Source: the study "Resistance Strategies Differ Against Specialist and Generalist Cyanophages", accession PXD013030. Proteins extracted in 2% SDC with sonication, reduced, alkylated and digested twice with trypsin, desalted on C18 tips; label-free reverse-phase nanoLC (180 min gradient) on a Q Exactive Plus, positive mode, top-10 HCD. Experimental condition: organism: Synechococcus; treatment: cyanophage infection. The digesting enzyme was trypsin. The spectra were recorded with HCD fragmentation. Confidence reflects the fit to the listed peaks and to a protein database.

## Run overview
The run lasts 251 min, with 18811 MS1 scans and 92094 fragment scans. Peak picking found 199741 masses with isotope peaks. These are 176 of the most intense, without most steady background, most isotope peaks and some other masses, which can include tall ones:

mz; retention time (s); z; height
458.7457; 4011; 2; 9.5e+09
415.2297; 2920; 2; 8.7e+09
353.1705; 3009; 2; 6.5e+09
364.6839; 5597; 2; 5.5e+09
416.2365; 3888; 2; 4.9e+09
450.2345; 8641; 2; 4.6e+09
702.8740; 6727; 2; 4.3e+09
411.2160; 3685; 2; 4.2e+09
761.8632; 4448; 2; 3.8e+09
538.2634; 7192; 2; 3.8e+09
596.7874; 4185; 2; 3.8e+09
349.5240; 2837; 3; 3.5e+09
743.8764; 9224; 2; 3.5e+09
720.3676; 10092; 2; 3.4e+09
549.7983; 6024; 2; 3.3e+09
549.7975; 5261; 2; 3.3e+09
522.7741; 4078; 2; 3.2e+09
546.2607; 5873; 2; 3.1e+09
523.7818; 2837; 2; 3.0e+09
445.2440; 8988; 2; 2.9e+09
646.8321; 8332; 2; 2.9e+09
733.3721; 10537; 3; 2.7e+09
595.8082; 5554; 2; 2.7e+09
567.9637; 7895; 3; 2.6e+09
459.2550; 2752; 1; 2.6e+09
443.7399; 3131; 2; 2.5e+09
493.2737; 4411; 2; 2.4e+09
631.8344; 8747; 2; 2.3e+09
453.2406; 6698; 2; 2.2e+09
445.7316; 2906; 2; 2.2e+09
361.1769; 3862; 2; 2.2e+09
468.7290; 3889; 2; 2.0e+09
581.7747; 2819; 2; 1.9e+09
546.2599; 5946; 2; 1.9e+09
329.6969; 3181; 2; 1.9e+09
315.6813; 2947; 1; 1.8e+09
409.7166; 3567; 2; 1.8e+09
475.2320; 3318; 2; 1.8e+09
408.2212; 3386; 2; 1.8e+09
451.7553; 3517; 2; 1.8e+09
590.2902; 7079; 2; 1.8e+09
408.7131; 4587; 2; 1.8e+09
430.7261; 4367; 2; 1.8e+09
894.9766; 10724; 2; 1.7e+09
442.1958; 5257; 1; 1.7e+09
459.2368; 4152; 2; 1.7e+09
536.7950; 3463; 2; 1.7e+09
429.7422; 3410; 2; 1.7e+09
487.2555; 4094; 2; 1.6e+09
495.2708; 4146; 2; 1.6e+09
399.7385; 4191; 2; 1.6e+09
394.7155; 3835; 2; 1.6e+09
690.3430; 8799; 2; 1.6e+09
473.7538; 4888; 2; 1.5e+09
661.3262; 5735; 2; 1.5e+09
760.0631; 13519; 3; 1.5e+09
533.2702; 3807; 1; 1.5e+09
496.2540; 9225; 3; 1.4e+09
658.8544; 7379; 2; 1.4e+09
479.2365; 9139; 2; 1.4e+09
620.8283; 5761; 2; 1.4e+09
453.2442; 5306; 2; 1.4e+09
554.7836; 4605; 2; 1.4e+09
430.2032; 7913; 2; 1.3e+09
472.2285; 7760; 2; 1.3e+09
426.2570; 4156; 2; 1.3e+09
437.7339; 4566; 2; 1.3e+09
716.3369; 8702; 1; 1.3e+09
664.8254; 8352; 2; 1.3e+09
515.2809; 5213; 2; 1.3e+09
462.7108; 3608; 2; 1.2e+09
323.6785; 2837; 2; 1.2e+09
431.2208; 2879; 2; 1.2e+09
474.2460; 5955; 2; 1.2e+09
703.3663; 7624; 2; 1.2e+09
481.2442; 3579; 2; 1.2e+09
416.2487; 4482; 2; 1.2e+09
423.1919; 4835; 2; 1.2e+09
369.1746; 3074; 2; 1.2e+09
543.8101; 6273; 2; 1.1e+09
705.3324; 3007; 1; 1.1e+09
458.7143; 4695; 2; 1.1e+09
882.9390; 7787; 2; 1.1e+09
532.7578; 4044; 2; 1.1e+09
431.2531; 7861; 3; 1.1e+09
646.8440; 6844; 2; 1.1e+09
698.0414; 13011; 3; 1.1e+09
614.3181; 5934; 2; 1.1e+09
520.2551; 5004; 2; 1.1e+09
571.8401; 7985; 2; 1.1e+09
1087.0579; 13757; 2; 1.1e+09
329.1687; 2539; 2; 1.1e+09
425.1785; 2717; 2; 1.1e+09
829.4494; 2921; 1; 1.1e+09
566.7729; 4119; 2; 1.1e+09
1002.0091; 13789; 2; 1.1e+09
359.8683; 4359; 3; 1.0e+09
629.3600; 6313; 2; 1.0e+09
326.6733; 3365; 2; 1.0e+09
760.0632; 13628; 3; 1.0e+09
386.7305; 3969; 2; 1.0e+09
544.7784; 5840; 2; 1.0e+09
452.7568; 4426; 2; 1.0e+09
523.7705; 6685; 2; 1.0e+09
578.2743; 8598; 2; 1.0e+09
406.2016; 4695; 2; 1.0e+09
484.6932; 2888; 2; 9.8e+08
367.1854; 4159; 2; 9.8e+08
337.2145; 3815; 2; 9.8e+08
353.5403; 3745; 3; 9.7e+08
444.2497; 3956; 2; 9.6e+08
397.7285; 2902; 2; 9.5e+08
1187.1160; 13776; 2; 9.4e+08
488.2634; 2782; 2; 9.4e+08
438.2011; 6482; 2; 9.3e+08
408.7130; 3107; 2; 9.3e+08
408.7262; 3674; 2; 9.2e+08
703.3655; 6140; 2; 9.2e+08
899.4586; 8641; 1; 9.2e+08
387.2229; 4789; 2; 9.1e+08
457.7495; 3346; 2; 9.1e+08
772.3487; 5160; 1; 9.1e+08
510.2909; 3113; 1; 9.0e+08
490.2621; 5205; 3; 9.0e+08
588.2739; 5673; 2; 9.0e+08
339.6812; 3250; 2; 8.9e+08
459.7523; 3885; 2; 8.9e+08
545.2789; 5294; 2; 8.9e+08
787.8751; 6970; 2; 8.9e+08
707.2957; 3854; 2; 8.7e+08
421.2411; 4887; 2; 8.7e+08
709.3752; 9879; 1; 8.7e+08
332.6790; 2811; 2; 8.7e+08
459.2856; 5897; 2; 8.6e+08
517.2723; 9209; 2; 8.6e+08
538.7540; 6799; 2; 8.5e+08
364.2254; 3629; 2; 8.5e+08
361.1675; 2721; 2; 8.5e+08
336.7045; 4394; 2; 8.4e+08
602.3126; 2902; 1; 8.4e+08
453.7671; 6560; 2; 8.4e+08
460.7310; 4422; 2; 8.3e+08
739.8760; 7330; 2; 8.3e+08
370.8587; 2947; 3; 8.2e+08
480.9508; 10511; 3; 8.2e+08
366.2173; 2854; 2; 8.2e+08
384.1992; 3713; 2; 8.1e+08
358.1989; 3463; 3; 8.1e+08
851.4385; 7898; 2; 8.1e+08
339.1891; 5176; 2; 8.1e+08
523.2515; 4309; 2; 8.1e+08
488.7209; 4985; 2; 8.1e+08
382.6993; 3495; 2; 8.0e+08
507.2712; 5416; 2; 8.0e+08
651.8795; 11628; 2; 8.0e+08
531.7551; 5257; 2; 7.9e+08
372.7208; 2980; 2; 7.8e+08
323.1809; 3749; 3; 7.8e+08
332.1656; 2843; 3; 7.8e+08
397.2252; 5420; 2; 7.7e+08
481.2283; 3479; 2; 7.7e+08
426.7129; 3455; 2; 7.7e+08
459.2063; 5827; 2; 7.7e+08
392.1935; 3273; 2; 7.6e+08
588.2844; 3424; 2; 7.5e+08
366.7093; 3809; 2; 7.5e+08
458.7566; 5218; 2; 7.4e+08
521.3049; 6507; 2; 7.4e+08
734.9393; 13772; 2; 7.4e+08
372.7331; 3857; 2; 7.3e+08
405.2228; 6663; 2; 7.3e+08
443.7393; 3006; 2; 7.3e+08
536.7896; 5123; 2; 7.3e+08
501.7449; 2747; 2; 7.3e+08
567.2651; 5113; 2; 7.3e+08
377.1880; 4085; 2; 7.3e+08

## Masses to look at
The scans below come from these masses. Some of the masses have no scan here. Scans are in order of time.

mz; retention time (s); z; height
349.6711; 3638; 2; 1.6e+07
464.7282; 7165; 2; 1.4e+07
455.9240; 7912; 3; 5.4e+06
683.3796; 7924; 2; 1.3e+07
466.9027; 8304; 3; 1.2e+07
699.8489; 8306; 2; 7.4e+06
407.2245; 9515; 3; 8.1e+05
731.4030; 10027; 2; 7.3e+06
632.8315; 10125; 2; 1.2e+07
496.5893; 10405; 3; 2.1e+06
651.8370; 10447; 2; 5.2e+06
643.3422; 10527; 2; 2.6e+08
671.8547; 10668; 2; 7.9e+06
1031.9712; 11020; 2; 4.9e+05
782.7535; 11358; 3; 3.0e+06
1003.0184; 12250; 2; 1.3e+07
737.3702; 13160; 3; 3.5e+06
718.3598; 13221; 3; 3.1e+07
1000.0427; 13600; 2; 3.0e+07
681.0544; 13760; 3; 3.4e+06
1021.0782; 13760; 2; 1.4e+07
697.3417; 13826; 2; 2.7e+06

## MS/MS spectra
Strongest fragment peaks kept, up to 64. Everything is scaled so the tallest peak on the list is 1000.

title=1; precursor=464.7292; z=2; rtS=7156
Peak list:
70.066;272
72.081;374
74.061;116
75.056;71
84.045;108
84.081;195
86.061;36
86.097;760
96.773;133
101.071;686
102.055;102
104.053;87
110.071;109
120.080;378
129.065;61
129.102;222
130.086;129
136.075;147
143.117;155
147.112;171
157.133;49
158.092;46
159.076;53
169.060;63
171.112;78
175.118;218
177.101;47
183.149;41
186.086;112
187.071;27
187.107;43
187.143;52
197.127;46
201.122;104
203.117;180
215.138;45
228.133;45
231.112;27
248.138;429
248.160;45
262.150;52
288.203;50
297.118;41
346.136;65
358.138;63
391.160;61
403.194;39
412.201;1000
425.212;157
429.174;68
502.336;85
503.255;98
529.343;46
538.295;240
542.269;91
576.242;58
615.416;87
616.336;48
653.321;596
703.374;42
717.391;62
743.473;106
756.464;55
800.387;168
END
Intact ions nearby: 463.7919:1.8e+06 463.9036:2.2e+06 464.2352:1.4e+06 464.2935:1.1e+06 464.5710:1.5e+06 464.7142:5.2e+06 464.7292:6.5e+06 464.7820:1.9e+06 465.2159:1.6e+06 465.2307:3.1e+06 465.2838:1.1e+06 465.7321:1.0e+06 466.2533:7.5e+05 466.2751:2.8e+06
Ion assignments: 175.118 is y1; 262.150 is y2; 425.212 is y3; 538.295 is y4; 653.321 is y5; 800.387 is y6; 129.065 is b1; 391.160 is b3; 158.092 is y1-NH3; 101.071 is a1; 248.138 is a2; 86.097 is imm. L/I; 120.080 is imm. F; 136.075 is imm. Y
Likeliest peptide: (cam)-AFDIYSR
Confidence: probable, 90%

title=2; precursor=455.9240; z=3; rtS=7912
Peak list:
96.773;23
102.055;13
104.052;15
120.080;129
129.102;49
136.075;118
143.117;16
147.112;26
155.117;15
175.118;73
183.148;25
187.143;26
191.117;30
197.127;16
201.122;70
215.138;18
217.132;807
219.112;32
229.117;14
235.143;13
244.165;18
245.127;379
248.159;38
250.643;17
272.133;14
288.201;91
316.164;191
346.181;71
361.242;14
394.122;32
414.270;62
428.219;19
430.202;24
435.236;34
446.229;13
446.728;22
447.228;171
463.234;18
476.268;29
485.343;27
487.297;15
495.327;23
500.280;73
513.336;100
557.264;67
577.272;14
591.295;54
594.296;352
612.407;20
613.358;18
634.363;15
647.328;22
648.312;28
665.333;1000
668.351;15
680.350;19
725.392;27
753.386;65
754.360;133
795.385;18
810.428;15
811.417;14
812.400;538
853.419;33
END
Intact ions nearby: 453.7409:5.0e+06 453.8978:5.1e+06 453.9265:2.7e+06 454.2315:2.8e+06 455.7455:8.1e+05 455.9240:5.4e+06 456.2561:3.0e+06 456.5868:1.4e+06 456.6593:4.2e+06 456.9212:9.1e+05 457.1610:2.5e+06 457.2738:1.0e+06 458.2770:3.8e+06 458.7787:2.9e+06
Ion assignments: 147.112 is y1; 248.159 is y2; 361.242 is y3; 476.268 is y4; 591.295 is y5; 754.360 is y6; 853.419 is y7; 414.270 is b4; 513.336 is b5; 612.407 is b6; 129.102 is y1-H2O; 495.327 is b5-H2O; 485.343 is a5; 136.075 is imm. Y
Likeliest peptide: KATLVVYDDLTK
Confidence: probable, 90%

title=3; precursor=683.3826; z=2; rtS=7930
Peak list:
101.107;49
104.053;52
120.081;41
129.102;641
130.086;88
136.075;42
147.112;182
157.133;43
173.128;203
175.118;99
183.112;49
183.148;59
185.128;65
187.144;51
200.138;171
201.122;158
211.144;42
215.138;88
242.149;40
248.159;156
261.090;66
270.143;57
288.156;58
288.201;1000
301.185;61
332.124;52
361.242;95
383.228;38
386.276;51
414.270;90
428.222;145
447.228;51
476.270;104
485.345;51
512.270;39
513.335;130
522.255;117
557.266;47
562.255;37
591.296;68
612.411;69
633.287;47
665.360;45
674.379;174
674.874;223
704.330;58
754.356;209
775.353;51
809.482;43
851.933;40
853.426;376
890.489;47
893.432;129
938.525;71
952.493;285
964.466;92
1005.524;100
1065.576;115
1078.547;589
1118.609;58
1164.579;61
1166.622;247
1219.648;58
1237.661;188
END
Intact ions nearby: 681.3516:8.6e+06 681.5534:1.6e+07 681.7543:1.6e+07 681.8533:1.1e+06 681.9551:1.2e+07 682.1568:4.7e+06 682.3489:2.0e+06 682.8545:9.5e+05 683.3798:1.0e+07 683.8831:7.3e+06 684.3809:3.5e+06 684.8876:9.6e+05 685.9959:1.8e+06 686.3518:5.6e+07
The same neutral mass as scan 2, at another charge and at about the same time. Shared peaks include that scan's b6, y1, y2, y3, y4, y5, y6 and y7.
Ion assignments: 147.112 is y1; 248.159 is y2; 361.242 is y3; 476.270 is y4; 591.296 is y5; 754.356 is y6; 853.426 is y7; 952.493 is y8; 1065.576 is y9; 1166.622 is y10; 1237.661 is y11; 200.138 is b2; 301.185 is b3; 414.270 is b4; 513.335 is b5; 612.411 is b6; 890.489 is b8; 1005.524 is b9; 1118.609 is b10; 1219.648 is b11; 129.102 is y1-H2O; 130.086 is y1-NH3; 183.112 is b2-NH3; 101.107 is a1; 386.276 is a4; 485.345 is a5; 674.379 is precursor-H2O²⁺; 674.874 is precursor-NH3²⁺; 187.144 is int. TL-CO; 215.138 is int. TL; 136.075 is imm. Y
Likeliest peptide: KATLVVYDDLTK
Confidence: confident, 99%

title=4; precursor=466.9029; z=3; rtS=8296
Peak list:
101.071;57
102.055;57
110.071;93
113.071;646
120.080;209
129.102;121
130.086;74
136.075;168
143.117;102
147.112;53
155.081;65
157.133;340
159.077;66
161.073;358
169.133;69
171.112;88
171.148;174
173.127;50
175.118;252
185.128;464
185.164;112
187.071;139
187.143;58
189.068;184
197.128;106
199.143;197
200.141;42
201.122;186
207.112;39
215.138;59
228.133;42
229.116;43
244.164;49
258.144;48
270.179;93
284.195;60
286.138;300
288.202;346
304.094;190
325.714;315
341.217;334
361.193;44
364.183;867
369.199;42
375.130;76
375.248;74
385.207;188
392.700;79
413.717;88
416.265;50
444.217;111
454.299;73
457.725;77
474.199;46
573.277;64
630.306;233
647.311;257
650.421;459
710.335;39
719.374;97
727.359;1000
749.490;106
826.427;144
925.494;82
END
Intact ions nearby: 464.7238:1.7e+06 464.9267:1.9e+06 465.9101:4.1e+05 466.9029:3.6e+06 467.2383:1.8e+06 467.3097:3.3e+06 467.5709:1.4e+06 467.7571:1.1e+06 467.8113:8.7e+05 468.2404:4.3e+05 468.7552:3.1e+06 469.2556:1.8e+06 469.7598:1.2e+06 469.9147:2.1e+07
Ion assignments: 175.118 is y1; 369.199 is y3; 630.306 is y6; 727.359 is y7; 364.183 is y7²⁺; 826.427 is y8; 413.717 is y8²⁺; 925.494 is y9; 189.068 is b2; 304.094 is b3; 375.130 is b4; 474.199 is b5; 710.335 is y7-NH3; 161.073 is a2; 270.179 is int. AVV; 286.138 is int. DAV; 385.207 is int. DAVV; 110.071 is imm. H; 120.080 is imm. F
Likeliest peptide: GMDAVVVPGGFGHR
Confidence: confident, 99%

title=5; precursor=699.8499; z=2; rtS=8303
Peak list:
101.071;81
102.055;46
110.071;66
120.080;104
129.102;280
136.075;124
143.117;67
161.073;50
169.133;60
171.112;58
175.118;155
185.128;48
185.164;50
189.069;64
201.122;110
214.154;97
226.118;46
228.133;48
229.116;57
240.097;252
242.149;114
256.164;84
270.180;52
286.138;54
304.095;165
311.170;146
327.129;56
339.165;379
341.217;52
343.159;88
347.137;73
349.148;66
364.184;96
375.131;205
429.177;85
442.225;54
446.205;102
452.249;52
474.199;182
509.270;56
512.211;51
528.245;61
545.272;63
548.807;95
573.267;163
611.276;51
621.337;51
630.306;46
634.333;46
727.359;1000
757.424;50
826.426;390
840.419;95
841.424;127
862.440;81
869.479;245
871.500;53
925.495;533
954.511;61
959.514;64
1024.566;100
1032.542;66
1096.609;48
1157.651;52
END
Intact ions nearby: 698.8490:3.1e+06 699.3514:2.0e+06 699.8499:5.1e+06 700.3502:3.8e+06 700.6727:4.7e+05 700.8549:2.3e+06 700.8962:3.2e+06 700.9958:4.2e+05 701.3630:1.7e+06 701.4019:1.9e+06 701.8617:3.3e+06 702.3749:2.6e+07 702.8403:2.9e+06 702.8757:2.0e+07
The same neutral mass as scan 4, at another charge and at about the same time. Shared peaks include scan 4's b4, b5, y1, y6, y7, y7²⁺, y8 and y9.
Ion assignments: 175.118 is y1; 630.306 is y6; 727.359 is y7; 364.184 is y7²⁺; 826.426 is y8; 925.495 is y9; 1024.566 is y10; 189.069 is b2; 304.095 is b3; 375.131 is b4; 474.199 is b5; 573.267 is b6; 161.073 is a2; 347.137 is a4; 446.205 is a5; 545.272 is a6; 143.117 is int. AV-CO; 171.112 is int. AV; 270.180 is int. AVV; 286.138 is int. DAV; 311.170 is int. VPGG; 110.071 is imm. H; 120.080 is imm. F
Likeliest peptide: GMDAVVVPGGFGHR
Confidence: confident, 99%

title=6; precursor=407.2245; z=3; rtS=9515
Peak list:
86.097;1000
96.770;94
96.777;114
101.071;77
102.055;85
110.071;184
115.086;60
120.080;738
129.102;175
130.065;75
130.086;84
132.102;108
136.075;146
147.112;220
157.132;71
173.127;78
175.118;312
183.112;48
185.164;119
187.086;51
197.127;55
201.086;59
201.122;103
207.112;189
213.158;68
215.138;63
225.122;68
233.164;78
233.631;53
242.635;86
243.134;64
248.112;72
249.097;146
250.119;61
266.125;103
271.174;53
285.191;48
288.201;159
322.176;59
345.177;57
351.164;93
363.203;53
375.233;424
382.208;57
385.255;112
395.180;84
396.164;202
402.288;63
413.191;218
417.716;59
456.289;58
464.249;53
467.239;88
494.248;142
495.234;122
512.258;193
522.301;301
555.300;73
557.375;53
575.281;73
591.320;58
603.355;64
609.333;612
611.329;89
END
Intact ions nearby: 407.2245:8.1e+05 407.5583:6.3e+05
Ion assignments: 175.118 is y1; 288.201 is y2; 375.233 is y3; 522.301 is y4; 609.333 is y5; 266.125 is b2; 413.191 is b3; 512.258 is b4; 611.329 is b5; 271.174 is y2-NH3; 591.320 is y5-H2O; 248.112 is b2-H2O; 249.097 is b2-NH3; 395.180 is b3-H2O; 396.164 is b3-NH3; 494.248 is b4-H2O; 495.234 is b4-NH3; 101.071 is a1; 173.127 is int. SL-CO; 183.112 is int. SL-H2O; 201.122 is int. SL; 86.097 is imm. L/I; 110.071 is imm. H; 120.080 is imm. F
Likeliest peptide: QHFVVSFSLR
Confidence: confident, 99%

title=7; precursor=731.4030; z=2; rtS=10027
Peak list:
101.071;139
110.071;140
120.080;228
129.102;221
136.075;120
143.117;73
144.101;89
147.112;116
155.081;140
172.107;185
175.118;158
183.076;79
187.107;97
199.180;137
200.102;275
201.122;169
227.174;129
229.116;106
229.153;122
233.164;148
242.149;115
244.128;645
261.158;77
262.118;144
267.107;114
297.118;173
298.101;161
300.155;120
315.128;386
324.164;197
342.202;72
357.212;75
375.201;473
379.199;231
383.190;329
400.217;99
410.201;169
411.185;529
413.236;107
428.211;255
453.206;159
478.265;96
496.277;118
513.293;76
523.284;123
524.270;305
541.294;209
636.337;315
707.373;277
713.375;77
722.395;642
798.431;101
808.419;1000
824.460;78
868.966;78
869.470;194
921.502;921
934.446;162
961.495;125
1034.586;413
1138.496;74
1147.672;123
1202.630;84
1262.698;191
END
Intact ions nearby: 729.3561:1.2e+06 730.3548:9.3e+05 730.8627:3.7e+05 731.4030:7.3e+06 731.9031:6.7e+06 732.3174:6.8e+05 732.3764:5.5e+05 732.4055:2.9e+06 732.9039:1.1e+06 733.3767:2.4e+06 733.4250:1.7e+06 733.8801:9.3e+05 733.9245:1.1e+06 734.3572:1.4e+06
Ion assignments: 147.112 is y1; 379.199 is y3; 478.265 is y4; 636.337 is y6; 707.373 is y7; 808.419 is y8; 921.502 is y9; 1034.586 is y10; 1147.672 is y11; 1262.698 is y12; 200.102 is b2; 315.128 is b3; 428.211 is b4; 541.294 is b5; 129.102 is y1-H2O; 183.076 is b2-NH3; 297.118 is b3-H2O; 298.101 is b3-NH3; 410.201 is b4-H2O; 411.185 is b4-NH3; 523.284 is b5-H2O; 524.270 is b5-NH3; 101.071 is a1; 172.107 is a2; 400.217 is a4; 722.395 is precursor-H2O²⁺; 199.180 is int. LL-CO; 201.122 is int. TV; 227.174 is int. LL; 229.116 is int. DL; 300.155 is int. ADL; 342.202 is int. DLL; 413.236 is int. ADLL
Likeliest peptide: QADLLITAGTVTMK
Confidence: confident, 99%

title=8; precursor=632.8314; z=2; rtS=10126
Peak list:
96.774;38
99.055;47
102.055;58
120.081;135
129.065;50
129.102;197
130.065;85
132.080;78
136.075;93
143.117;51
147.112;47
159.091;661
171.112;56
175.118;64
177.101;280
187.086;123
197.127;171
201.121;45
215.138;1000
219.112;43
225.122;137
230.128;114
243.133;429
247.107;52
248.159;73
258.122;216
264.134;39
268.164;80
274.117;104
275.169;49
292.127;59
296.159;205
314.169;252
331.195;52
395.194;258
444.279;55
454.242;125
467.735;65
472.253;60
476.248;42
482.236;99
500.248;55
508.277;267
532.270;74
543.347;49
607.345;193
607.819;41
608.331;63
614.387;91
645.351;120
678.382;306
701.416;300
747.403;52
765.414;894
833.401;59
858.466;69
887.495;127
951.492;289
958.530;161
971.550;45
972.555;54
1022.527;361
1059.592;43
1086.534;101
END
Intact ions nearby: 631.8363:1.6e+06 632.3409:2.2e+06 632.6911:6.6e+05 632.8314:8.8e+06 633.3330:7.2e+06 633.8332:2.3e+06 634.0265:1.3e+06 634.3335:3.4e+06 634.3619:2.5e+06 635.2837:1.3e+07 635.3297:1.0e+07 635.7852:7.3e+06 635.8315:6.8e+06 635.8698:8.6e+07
Ion assignments: 147.112 is y1; 248.159 is y2; 395.194 is y3; 508.277 is y4; 607.345 is y5; 678.382 is y6; 765.414 is y7; 951.492 is y8; 476.248 is y8²⁺; 1022.527 is y9; 243.133 is b2; 314.169 is b3; 500.248 is b4; 129.102 is y1-H2O; 331.195 is y3-CH4SO; 444.279 is y4-CH4SO; 543.347 is y5-CH4SO; 614.387 is y6-CH4SO; 701.416 is y7-CH4SO; 747.403 is y7-H2O; 887.495 is y8-CH4SO; 467.735 is y8-NH3²⁺; 958.530 is y9-CH4SO; 225.122 is b2-H2O; 296.159 is b3-H2O; 482.236 is b4-H2O; 102.055 is a1; 215.138 is a2; 472.253 is a4; 143.117 is int. AV-CO; 171.112 is int. AV; 230.128 is int. AW-CO; 258.122 is int. AW; 274.117 is int. WS; 159.091 is imm. W
Likeliest peptide: EIAWSAVIM(ox)TK
Confidence: confident, 99%

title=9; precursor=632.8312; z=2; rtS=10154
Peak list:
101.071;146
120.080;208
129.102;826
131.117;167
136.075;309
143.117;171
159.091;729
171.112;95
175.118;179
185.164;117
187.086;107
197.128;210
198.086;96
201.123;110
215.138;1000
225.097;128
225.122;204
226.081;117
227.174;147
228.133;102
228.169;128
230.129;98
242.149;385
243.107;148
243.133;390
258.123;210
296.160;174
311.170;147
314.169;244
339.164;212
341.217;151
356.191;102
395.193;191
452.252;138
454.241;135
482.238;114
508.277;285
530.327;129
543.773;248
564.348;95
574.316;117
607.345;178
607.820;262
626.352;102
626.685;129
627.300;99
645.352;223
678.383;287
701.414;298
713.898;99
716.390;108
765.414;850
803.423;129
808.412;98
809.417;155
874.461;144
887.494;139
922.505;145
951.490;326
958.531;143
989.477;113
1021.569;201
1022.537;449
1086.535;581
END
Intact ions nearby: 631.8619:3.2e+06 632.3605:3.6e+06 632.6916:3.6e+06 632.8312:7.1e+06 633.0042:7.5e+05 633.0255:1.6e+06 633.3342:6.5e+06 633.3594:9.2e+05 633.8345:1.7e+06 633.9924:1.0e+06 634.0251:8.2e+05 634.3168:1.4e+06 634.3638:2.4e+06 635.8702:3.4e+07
Same precursor as scan 8 and at about the same time. The peaks in common include that scan's b3, y3, y4, y5, y6, y7, y8 and y9.
Ion assignments: 395.193 is y3; 508.277 is y4; 607.345 is y5; 678.383 is y6; 765.414 is y7; 951.490 is y8; 1022.537 is y9; 243.133 is b2; 314.169 is b3; 129.102 is y1-H2O; 701.414 is y7-CH4SO; 887.494 is y8-CH4SO; 958.531 is y9-CH4SO; 225.122 is b2-H2O; 296.160 is b3-H2O; 482.238 is b4-H2O; 215.138 is a2; 159.091 is imm. W
Likeliest peptide: EIAWSAVIM(ox)TK
Confidence: confident, 99%

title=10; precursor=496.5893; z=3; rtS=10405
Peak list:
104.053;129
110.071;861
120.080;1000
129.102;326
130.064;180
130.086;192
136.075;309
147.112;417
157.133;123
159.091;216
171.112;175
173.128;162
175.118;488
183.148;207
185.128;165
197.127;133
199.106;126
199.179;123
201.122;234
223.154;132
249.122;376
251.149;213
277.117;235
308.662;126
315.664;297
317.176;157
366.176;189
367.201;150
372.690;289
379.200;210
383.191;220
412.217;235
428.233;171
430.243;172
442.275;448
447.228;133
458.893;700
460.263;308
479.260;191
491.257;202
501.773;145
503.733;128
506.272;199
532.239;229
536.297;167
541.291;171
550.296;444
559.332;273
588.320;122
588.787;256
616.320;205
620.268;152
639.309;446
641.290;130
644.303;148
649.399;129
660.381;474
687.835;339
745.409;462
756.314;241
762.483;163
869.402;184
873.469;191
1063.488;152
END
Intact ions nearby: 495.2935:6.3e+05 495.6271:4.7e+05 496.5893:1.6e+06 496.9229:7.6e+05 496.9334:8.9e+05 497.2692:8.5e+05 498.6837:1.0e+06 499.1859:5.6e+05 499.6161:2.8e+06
Ion assignments: 147.112 is y1; 379.200 is y3; 641.290 is y5; 756.314 is y6; 869.402 is y7; 503.733 is y8²⁺; 1063.488 is y9; 532.239 is y9²⁺; 588.787 is y10²⁺; 639.309 is y11²⁺; 687.835 is y12²⁺; 458.893 is y12³⁺; 129.102 is y1-H2O; 130.086 is y1-NH3; 183.148 is a2; 366.176 is int. HID; 506.272 is int. PTLGH; 104.053 is imm. M; 110.071 is imm. H; 120.080 is imm. F
Likeliest peptide: LPTLGHIDFDTMK
Confidence: confident, 99%

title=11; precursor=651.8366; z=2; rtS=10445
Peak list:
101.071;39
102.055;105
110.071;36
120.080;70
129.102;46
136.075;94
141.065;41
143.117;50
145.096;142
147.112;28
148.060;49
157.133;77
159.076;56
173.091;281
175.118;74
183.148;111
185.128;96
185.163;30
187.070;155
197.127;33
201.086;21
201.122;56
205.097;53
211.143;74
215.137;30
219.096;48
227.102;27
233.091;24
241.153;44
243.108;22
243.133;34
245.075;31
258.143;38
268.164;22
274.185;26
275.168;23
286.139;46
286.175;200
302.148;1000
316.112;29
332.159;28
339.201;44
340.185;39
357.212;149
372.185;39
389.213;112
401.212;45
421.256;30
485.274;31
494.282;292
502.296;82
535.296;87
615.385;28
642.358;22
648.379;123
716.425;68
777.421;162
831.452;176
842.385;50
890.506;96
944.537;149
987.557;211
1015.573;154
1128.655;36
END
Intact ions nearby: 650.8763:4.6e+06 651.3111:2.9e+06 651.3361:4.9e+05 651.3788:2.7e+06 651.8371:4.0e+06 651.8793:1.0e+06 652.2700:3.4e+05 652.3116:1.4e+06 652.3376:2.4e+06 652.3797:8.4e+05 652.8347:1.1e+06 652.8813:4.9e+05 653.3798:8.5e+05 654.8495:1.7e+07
Ion assignments: 175.118 is y1; 274.185 is y2; 421.256 is y3; 535.296 is y4; 648.379 is y5; 777.421 is y6; 389.213 is y6²⁺; 890.506 is y7; 987.557 is y8; 494.282 is y8²⁺; 187.070 is b2; 316.112 is b3; 485.274 is y8-H2O²⁺; 159.076 is a2; 340.185 is int. EPL; 102.055 is imm. E; 120.080 is imm. F
Likeliest peptide: ADEPLELNFVR
Confidence: confident, 99%

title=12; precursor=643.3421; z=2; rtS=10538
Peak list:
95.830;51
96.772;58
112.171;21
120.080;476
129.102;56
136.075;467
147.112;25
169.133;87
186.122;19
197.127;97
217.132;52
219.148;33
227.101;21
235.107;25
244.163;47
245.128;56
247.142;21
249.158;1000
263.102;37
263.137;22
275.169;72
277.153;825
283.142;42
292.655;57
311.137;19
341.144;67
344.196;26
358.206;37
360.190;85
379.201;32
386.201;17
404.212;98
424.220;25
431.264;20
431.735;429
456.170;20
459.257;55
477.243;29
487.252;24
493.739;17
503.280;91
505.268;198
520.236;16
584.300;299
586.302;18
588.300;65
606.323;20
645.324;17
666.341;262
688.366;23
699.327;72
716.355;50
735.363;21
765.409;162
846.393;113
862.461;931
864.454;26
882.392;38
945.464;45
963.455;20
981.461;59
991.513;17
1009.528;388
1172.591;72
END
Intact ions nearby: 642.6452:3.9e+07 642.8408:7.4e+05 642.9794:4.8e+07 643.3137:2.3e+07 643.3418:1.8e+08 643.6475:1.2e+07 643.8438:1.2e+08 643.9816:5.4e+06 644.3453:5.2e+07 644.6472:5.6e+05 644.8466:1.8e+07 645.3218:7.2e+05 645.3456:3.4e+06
Ion assignments: 147.112 is y1; 275.169 is y3; 404.212 is y4; 503.280 is y5; 666.341 is y6; 765.409 is y7; 862.461 is y8; 431.735 is y8²⁺; 1009.528 is y9; 505.268 is y9²⁺; 1172.591 is y10; 277.153 is b2; 424.220 is b3; 129.102 is y1-H2O; 386.201 is y4-H2O; 991.513 is y9-H2O; 864.454 is b7-H2O; 249.158 is a2; 169.133 is int. PV-CO; 197.127 is int. PV; 217.132 is int. FP-CO; 245.128 is int. FP; 263.137 is int. VY; 283.142 is int. YF-CO; 311.137 is int. YF; 344.196 is int. FPV; 360.190 is int. PVY; 459.257 is int. PVYV; 588.300 is int. PVYVE; 645.324 is int. PVYVEG; 120.080 is imm. F; 136.075 is imm. Y
Likeliest peptide: IYFPVYVEGAK
Confidence: confident, 99%

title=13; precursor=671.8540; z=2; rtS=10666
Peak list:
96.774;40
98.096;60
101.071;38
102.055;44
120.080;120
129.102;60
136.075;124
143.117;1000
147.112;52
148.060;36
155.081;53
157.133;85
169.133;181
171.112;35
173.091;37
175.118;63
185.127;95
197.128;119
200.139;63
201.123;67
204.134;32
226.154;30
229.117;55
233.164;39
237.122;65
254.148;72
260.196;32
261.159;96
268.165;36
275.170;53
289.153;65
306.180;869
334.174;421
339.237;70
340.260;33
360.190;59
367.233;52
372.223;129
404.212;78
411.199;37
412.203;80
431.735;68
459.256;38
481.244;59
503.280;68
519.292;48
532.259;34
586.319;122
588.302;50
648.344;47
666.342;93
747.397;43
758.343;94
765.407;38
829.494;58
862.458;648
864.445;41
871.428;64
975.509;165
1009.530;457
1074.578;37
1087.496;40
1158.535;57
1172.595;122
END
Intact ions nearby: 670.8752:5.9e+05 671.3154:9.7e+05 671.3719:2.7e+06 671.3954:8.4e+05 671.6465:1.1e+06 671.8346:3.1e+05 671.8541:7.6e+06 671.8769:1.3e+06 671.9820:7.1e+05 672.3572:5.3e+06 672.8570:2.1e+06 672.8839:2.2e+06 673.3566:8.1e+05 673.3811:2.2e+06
Compared with scan 12, the neutral mass is about 57.02 Da heavier. Shared peaks include scan 12's y4, y5, y6, y7, y8, y8²⁺, y9 and y10. Shifted by that mass: scan 12's b2 to 334.174, b3 to 481.244.
Ion assignments: 147.112 is y1; 275.170 is y3; 404.212 is y4; 503.280 is y5; 666.342 is y6; 765.407 is y7; 862.458 is y8; 431.735 is y8²⁺; 1009.530 is y9; 1172.595 is y10; 171.112 is b1; 334.174 is b2; 481.244 is b3; 129.102 is y1-H2O; 200.139 is y2-H2O; 201.123 is y2-NH3; 747.397 is y7-H2O; 143.117 is a1; 306.180 is a2; 169.133 is int. PV-CO; 197.128 is int. PV; 229.117 is int. VE; 360.190 is int. PVY; 459.256 is int. PVYV; 588.302 is int. PVYVE; 102.055 is imm. E; 120.080 is imm. F; 136.075 is imm. Y
Likeliest peptide: (cam)-IYFPVYVEGAK
Confidence: probable, 85%

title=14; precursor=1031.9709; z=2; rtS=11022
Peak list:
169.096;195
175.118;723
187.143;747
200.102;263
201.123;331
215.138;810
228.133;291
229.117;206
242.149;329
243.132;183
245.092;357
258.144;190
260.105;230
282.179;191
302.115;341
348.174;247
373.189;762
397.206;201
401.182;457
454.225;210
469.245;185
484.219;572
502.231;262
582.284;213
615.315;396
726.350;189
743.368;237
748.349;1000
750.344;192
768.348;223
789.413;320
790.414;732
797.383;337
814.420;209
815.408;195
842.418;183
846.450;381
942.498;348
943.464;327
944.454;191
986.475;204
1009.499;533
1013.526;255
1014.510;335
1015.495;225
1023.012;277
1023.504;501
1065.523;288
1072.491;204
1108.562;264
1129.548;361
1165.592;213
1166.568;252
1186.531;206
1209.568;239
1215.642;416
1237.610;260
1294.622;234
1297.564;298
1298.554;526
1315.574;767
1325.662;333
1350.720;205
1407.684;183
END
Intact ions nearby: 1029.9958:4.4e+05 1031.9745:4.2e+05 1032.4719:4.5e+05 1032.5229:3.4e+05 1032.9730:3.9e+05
Ion assignments: -
Likeliest peptide: not identified

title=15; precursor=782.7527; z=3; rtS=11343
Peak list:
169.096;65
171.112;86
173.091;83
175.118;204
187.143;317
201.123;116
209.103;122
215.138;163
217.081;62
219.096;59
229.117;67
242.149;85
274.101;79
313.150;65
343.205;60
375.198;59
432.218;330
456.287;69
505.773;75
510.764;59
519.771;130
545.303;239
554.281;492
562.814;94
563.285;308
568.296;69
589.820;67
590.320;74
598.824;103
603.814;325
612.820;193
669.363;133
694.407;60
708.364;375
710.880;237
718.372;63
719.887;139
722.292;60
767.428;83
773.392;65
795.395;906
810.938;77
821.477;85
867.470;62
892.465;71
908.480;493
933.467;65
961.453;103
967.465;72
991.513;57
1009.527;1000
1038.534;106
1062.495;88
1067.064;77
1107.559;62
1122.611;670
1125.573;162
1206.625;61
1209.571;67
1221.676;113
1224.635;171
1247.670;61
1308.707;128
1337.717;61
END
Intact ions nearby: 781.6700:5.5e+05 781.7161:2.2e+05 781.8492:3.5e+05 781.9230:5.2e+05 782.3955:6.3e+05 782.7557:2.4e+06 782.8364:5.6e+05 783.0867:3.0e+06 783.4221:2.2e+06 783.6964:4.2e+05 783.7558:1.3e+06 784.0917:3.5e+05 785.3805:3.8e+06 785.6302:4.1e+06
Ion assignments: 175.118 is y1; 375.198 is y3; 432.218 is y4; 545.303 is y5; 708.364 is y6; 795.395 is y7; 908.480 is y8; 1009.527 is y9; 1122.611 is y10; 1221.676 is y11; 1308.707 is y12; 209.103 is b2; 694.407 is b6; 1038.534 is b10; 519.771 is b10²⁺; 1125.573 is b11; 563.285 is b11²⁺; 1224.635 is b12; 612.820 is b12²⁺; 1337.717 is b13; 669.363 is b13²⁺; 719.887 is b14²⁺; 991.513 is y9-H2O; 892.465 is b8-H2O; 510.764 is b10-H2O²⁺; 1107.559 is b11-H2O; 554.281 is b11-H2O²⁺; 1206.625 is b12-H2O; 603.814 is b12-H2O²⁺; 710.880 is b14-H2O²⁺; 767.428 is b15-H2O²⁺; 810.938 is b16-H2O²⁺; 171.112 is int. LG; 187.143 is int. IT-CO; 201.123 is int. LS; 215.138 is int. IT; 217.081 is int. SQ(deam); 242.149 is int. LGA; 274.101 is int. SQ(deam)G
Likeliest peptide: HAKPLFSQ(deam)GASVITLSYLGAER
Confidence: probable, 95%

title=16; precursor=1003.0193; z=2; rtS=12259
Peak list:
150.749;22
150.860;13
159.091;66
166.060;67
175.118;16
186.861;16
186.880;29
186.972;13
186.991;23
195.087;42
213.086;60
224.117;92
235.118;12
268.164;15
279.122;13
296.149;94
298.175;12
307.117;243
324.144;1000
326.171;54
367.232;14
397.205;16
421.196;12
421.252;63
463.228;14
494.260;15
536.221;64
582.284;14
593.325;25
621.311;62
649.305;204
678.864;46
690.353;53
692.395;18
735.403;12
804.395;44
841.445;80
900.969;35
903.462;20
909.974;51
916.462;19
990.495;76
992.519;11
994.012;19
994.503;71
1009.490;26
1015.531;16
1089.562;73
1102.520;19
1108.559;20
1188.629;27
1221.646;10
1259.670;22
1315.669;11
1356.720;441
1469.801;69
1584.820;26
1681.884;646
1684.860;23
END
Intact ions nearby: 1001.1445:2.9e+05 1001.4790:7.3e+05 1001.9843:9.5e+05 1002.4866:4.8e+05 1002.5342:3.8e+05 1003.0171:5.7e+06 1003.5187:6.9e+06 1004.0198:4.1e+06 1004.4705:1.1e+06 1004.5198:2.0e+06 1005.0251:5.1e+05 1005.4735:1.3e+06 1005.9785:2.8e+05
Ion assignments: 175.118 is y1; 421.252 is y3; 690.353 is y6; 804.395 is y7; 903.462 is y8; 990.495 is y9; 1584.820 is y15; 1681.884 is y16; 841.445 is y16²⁺; 909.974 is y17²⁺; 324.144 is b2; 421.196 is b3; 1015.531 is b9; 1315.669 is b12; 900.969 is y17-H2O²⁺; 296.149 is a2; 994.012 is precursor-H2O²⁺; 994.503 is precursor-NH3²⁺; 235.118 is int. HP; 268.164 is int. PAV; 159.091 is imm. W
Likeliest peptide: WHPE(me)IPAVASVNPGDVFR
Confidence: possible, 55%
Not ruled out: WHPE(me)IPAAVSVNPGDVFR (unlikely, 25%)

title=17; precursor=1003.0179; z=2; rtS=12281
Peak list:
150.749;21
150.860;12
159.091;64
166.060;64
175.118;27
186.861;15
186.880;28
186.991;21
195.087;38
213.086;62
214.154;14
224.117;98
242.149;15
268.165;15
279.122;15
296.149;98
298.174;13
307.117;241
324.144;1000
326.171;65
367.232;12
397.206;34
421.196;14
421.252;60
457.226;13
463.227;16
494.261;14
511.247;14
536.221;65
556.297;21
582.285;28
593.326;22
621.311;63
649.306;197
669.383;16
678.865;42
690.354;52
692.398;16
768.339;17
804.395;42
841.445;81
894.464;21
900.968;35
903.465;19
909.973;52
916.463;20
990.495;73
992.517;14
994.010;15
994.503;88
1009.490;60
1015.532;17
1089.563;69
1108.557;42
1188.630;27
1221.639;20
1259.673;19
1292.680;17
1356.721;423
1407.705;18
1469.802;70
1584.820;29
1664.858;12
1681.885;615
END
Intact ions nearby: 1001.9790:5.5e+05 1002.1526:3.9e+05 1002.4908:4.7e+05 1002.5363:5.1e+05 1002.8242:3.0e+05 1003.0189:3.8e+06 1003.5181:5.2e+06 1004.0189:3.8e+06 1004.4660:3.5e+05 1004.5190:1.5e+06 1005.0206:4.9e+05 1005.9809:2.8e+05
Ion assignments: 175.118 is y1; 421.252 is y3; 690.354 is y6; 804.395 is y7; 903.465 is y8; 990.495 is y9; 1584.820 is y15; 1681.885 is y16; 841.445 is y16²⁺; 909.973 is y17²⁺; 324.144 is b2; 421.196 is b3; 1015.532 is b9; 1664.858 is y16-NH3; 900.968 is y17-H2O²⁺; 296.149 is a2; 994.010 is precursor-H2O²⁺; 994.503 is precursor-NH3²⁺; 242.149 is int. AVA; 268.165 is int. PAV; 159.091 is imm. W
Likeliest peptide: WHPE(me)IPAVASVNPGDVFR
Confidence: possible, 55%
Not ruled out: WHPE(me)IPAAVSVNPGDVFR (unlikely, 25%)

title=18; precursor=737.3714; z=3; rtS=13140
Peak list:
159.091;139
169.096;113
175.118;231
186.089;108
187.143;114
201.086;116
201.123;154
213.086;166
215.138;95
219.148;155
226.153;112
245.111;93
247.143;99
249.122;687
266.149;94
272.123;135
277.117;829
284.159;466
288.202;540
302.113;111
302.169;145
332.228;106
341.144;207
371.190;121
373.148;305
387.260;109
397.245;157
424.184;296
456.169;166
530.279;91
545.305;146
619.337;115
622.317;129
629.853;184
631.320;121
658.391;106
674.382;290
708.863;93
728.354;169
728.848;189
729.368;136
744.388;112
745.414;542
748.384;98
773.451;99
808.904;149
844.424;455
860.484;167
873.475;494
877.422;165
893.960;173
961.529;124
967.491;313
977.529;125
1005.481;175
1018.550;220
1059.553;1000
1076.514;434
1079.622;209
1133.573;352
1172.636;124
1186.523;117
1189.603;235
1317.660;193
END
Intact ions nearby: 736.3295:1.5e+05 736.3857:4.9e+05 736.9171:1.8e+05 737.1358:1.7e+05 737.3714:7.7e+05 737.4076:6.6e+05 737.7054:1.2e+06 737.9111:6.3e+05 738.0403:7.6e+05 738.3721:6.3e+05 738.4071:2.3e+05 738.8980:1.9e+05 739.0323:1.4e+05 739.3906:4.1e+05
Ion assignments: 332.228 is y2; 619.337 is y5; 748.384 is y6; 877.422 is y7; 1005.481 is y8; 1076.514 is y9; 1189.603 is y10; 1317.660 is y11; 708.863 is y12²⁺; 744.388 is y13²⁺; 808.904 is y14²⁺; 844.424 is y15²⁺; 893.960 is y16²⁺; 967.491 is y17²⁺; 277.117 is b2; 424.184 is b3; 249.122 is a2; 272.123 is int. AEA; 371.190 is int. VAEA
Likeliest peptide: FEFVAEAVQLAQEETGEK(cam)K
Confidence: likely, 65%
Not ruled out: FEFVAEAVQLAQEETGEKK(cam) (unlikely, 5%)

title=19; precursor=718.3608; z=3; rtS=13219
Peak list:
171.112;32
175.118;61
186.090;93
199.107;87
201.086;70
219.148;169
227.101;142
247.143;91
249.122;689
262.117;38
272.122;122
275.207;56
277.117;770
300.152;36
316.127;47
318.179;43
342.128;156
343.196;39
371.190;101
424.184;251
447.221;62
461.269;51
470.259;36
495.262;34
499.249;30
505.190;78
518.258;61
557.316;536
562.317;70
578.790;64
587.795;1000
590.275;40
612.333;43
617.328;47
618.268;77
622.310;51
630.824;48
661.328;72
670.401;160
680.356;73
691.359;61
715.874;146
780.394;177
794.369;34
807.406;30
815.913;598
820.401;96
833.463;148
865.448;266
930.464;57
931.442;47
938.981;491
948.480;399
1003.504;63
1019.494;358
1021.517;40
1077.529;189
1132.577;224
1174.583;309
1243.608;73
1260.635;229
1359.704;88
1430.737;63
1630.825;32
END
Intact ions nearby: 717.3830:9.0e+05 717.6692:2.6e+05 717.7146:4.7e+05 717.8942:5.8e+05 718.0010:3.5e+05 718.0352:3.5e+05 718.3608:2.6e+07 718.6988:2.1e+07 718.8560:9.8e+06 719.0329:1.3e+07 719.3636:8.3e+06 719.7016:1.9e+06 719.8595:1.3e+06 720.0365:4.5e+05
Ion assignments: 275.207 is y2; 461.269 is y4; 562.317 is y5; 691.359 is y6; 820.401 is y7; 1019.494 is y9; 1132.577 is y10; 1260.635 is y11; 630.824 is y11²⁺; 1359.704 is y12; 680.356 is y12²⁺; 1430.737 is y13; 715.874 is y13²⁺; 780.394 is y14²⁺; 1630.825 is y15; 815.913 is y15²⁺; 865.448 is y16²⁺; 938.981 is y17²⁺; 1003.504 is y18²⁺; 277.117 is b2; 424.184 is b3; 794.369 is b7; 1243.608 is y11-NH3; 622.310 is y11-NH3²⁺; 807.406 is y15-NH3²⁺; 249.122 is a2; 171.112 is int. VA; 201.086 is int. AE; 219.148 is int. FV-CO; 247.143 is int. FV; 272.122 is int. AEA; 300.152 is int. VAE; 318.179 is int. FVA; 371.190 is int. VAEA; 447.221 is int. EFVA
Likeliest peptide: FEFVAEAVQLAQEETGEKK
Confidence: confident, 99%

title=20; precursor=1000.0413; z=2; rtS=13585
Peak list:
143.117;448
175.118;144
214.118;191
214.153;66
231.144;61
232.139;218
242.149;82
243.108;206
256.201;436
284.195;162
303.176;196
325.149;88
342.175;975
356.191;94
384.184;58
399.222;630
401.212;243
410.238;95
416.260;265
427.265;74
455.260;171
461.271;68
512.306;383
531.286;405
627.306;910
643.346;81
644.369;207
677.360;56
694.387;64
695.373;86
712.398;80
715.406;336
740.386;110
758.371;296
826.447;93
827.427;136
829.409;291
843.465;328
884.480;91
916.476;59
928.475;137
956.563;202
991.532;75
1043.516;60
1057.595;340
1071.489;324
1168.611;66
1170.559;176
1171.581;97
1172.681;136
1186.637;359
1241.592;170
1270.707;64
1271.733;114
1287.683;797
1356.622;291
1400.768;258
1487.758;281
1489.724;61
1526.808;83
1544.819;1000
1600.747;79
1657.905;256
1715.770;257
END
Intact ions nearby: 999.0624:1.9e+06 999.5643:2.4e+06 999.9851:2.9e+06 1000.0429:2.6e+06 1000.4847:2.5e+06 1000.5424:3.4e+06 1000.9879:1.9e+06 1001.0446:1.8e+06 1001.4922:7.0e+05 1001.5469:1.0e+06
Ion assignments: 175.118 is y1; 232.139 is y2; 303.176 is y3; 416.260 is y4; 531.286 is y5; 644.369 is y6; 715.406 is y7; 843.465 is y8; 1057.595 is y10; 1186.637 is y11; 1287.683 is y12; 1400.768 is y13; 1544.819 is y15; 1657.905 is y16; 214.118 is b2; 342.175 is b3; 455.260 is b4; 712.398 is b7; 1526.808 is y15-H2O; 884.480 is y17-H2O²⁺; 325.149 is b3-NH3; 694.387 is b7-H2O; 695.373 is b7-NH3; 427.265 is a4; 991.532 is precursor-NH3²⁺; 214.153 is int. QI-CO; 242.149 is int. QI; 243.108 is int. NQ; 356.191 is int. NQI
Likeliest peptide: VNQIGSLTETLQAIDLAGR
Confidence: confident, 99%

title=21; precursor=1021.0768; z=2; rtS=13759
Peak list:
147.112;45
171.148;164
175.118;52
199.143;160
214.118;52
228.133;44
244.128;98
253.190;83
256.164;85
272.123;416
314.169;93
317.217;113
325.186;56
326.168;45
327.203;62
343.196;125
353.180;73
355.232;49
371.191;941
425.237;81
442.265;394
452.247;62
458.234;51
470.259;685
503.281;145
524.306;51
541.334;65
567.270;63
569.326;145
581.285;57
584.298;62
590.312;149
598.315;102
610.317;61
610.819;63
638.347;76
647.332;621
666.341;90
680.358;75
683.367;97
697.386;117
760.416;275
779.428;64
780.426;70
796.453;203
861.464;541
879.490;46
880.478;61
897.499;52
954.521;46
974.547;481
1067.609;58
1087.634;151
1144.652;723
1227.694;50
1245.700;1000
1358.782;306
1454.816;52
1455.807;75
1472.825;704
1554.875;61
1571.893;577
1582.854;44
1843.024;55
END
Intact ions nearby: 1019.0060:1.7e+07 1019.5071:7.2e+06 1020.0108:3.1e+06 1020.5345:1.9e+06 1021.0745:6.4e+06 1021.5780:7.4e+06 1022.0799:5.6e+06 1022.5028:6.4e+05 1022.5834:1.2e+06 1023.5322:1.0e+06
Ion assignments: 147.112 is y1; 317.217 is y3; 503.281 is y5; 590.312 is y6; 647.332 is y7; 760.416 is y8; 861.464 is y9; 974.547 is y10; 1087.634 is y11; 1144.652 is y12; 1245.700 is y13; 1358.782 is y14; 1472.825 is y15; 1571.893 is y16; 1843.024 is y19; 199.143 is b2; 314.169 is b3; 371.191 is b4; 470.259 is b5; 569.326 is b6; 683.367 is b7; 796.453 is b8; 897.499 is b9; 954.521 is b10; 1067.609 is b11; 1227.694 is y13-H2O; 1454.816 is y15-H2O; 1455.807 is y15-NH3; 1554.875 is y16-NH3; 353.180 is b4-H2O; 452.247 is b5-H2O; 666.341 is b7-NH3; 779.428 is b8-NH3; 879.490 is b9-H2O; 880.478 is b9-NH3; 171.148 is a2; 343.196 is a4; 442.265 is a5; 541.334 is a6; 214.118 is int. VN; 228.133 is int. NL; 256.164 is int. GVV; 272.123 is int. VDG; 327.203 is int. VNL
Likeliest peptide: VVDGVVNLTGLLTLGSGEGLK
Confidence: confident, 99%

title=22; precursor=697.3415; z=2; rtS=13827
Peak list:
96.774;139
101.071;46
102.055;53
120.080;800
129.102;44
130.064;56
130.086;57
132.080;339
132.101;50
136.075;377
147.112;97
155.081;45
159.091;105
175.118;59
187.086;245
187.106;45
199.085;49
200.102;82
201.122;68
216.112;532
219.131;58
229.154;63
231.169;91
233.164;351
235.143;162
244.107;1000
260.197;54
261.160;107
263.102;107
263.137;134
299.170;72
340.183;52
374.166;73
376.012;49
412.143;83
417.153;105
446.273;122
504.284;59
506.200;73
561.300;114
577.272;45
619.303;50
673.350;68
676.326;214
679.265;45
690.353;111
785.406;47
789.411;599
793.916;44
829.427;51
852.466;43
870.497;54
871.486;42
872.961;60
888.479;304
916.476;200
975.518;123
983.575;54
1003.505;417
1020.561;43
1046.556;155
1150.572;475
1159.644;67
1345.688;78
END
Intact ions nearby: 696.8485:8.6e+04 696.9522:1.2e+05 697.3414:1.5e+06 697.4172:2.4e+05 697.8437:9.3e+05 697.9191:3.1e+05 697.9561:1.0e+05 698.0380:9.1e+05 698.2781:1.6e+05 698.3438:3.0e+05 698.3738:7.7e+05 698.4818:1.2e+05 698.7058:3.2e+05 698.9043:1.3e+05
Ion assignments: 147.112 is y1; 260.197 is y2; 446.273 is y3; 561.300 is y4; 676.326 is y5; 789.411 is y6; 888.479 is y7; 1003.505 is y8; 1150.572 is y9; 244.107 is b2; 506.200 is b4; 129.102 is y1-H2O; 130.086 is y1-NH3; 216.112 is a2; 263.102 is int. FD; 120.080 is imm. F; 159.091 is imm. W
Likeliest peptide: GWFDVLDDWLK
Confidence: confident, 99%

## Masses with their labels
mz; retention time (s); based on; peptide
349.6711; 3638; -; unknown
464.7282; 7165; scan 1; (cam)-AFDIYSR
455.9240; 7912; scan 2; KATLVVYDDLTK
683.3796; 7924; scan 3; KATLVVYDDLTK
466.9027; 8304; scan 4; GMDAVVVPGGFGHR
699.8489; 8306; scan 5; GMDAVVVPGGFGHR
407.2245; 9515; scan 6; QHFVVSFSLR
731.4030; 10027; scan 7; QADLLITAGTVTMK
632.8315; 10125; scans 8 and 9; EIAWSAVIM(ox)TK
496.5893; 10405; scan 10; LPTLGHIDFDTMK
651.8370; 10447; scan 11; ADEPLELNFVR
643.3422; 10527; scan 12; IYFPVYVEGAK
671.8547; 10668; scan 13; (cam)-IYFPVYVEGAK
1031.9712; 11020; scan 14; unknown
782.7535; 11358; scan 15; HAKPLFSQ(deam)GASVITLSYLGAER
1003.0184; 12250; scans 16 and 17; WHPE(me)IPAVASVNPGDVFR (uncertain)
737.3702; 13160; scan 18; FEFVAEAVQLAQEETGEK(cam)K (uncertain)
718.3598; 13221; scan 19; FEFVAEAVQLAQEETGEKK
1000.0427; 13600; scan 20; VNQIGSLTETLQAIDLAGR
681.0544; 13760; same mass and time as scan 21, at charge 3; VVDGVVNLTGLLTLGSGEGLK
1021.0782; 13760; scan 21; VVDGVVNLTGLLTLGSGEGLK
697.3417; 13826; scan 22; GWFDVLDDWLK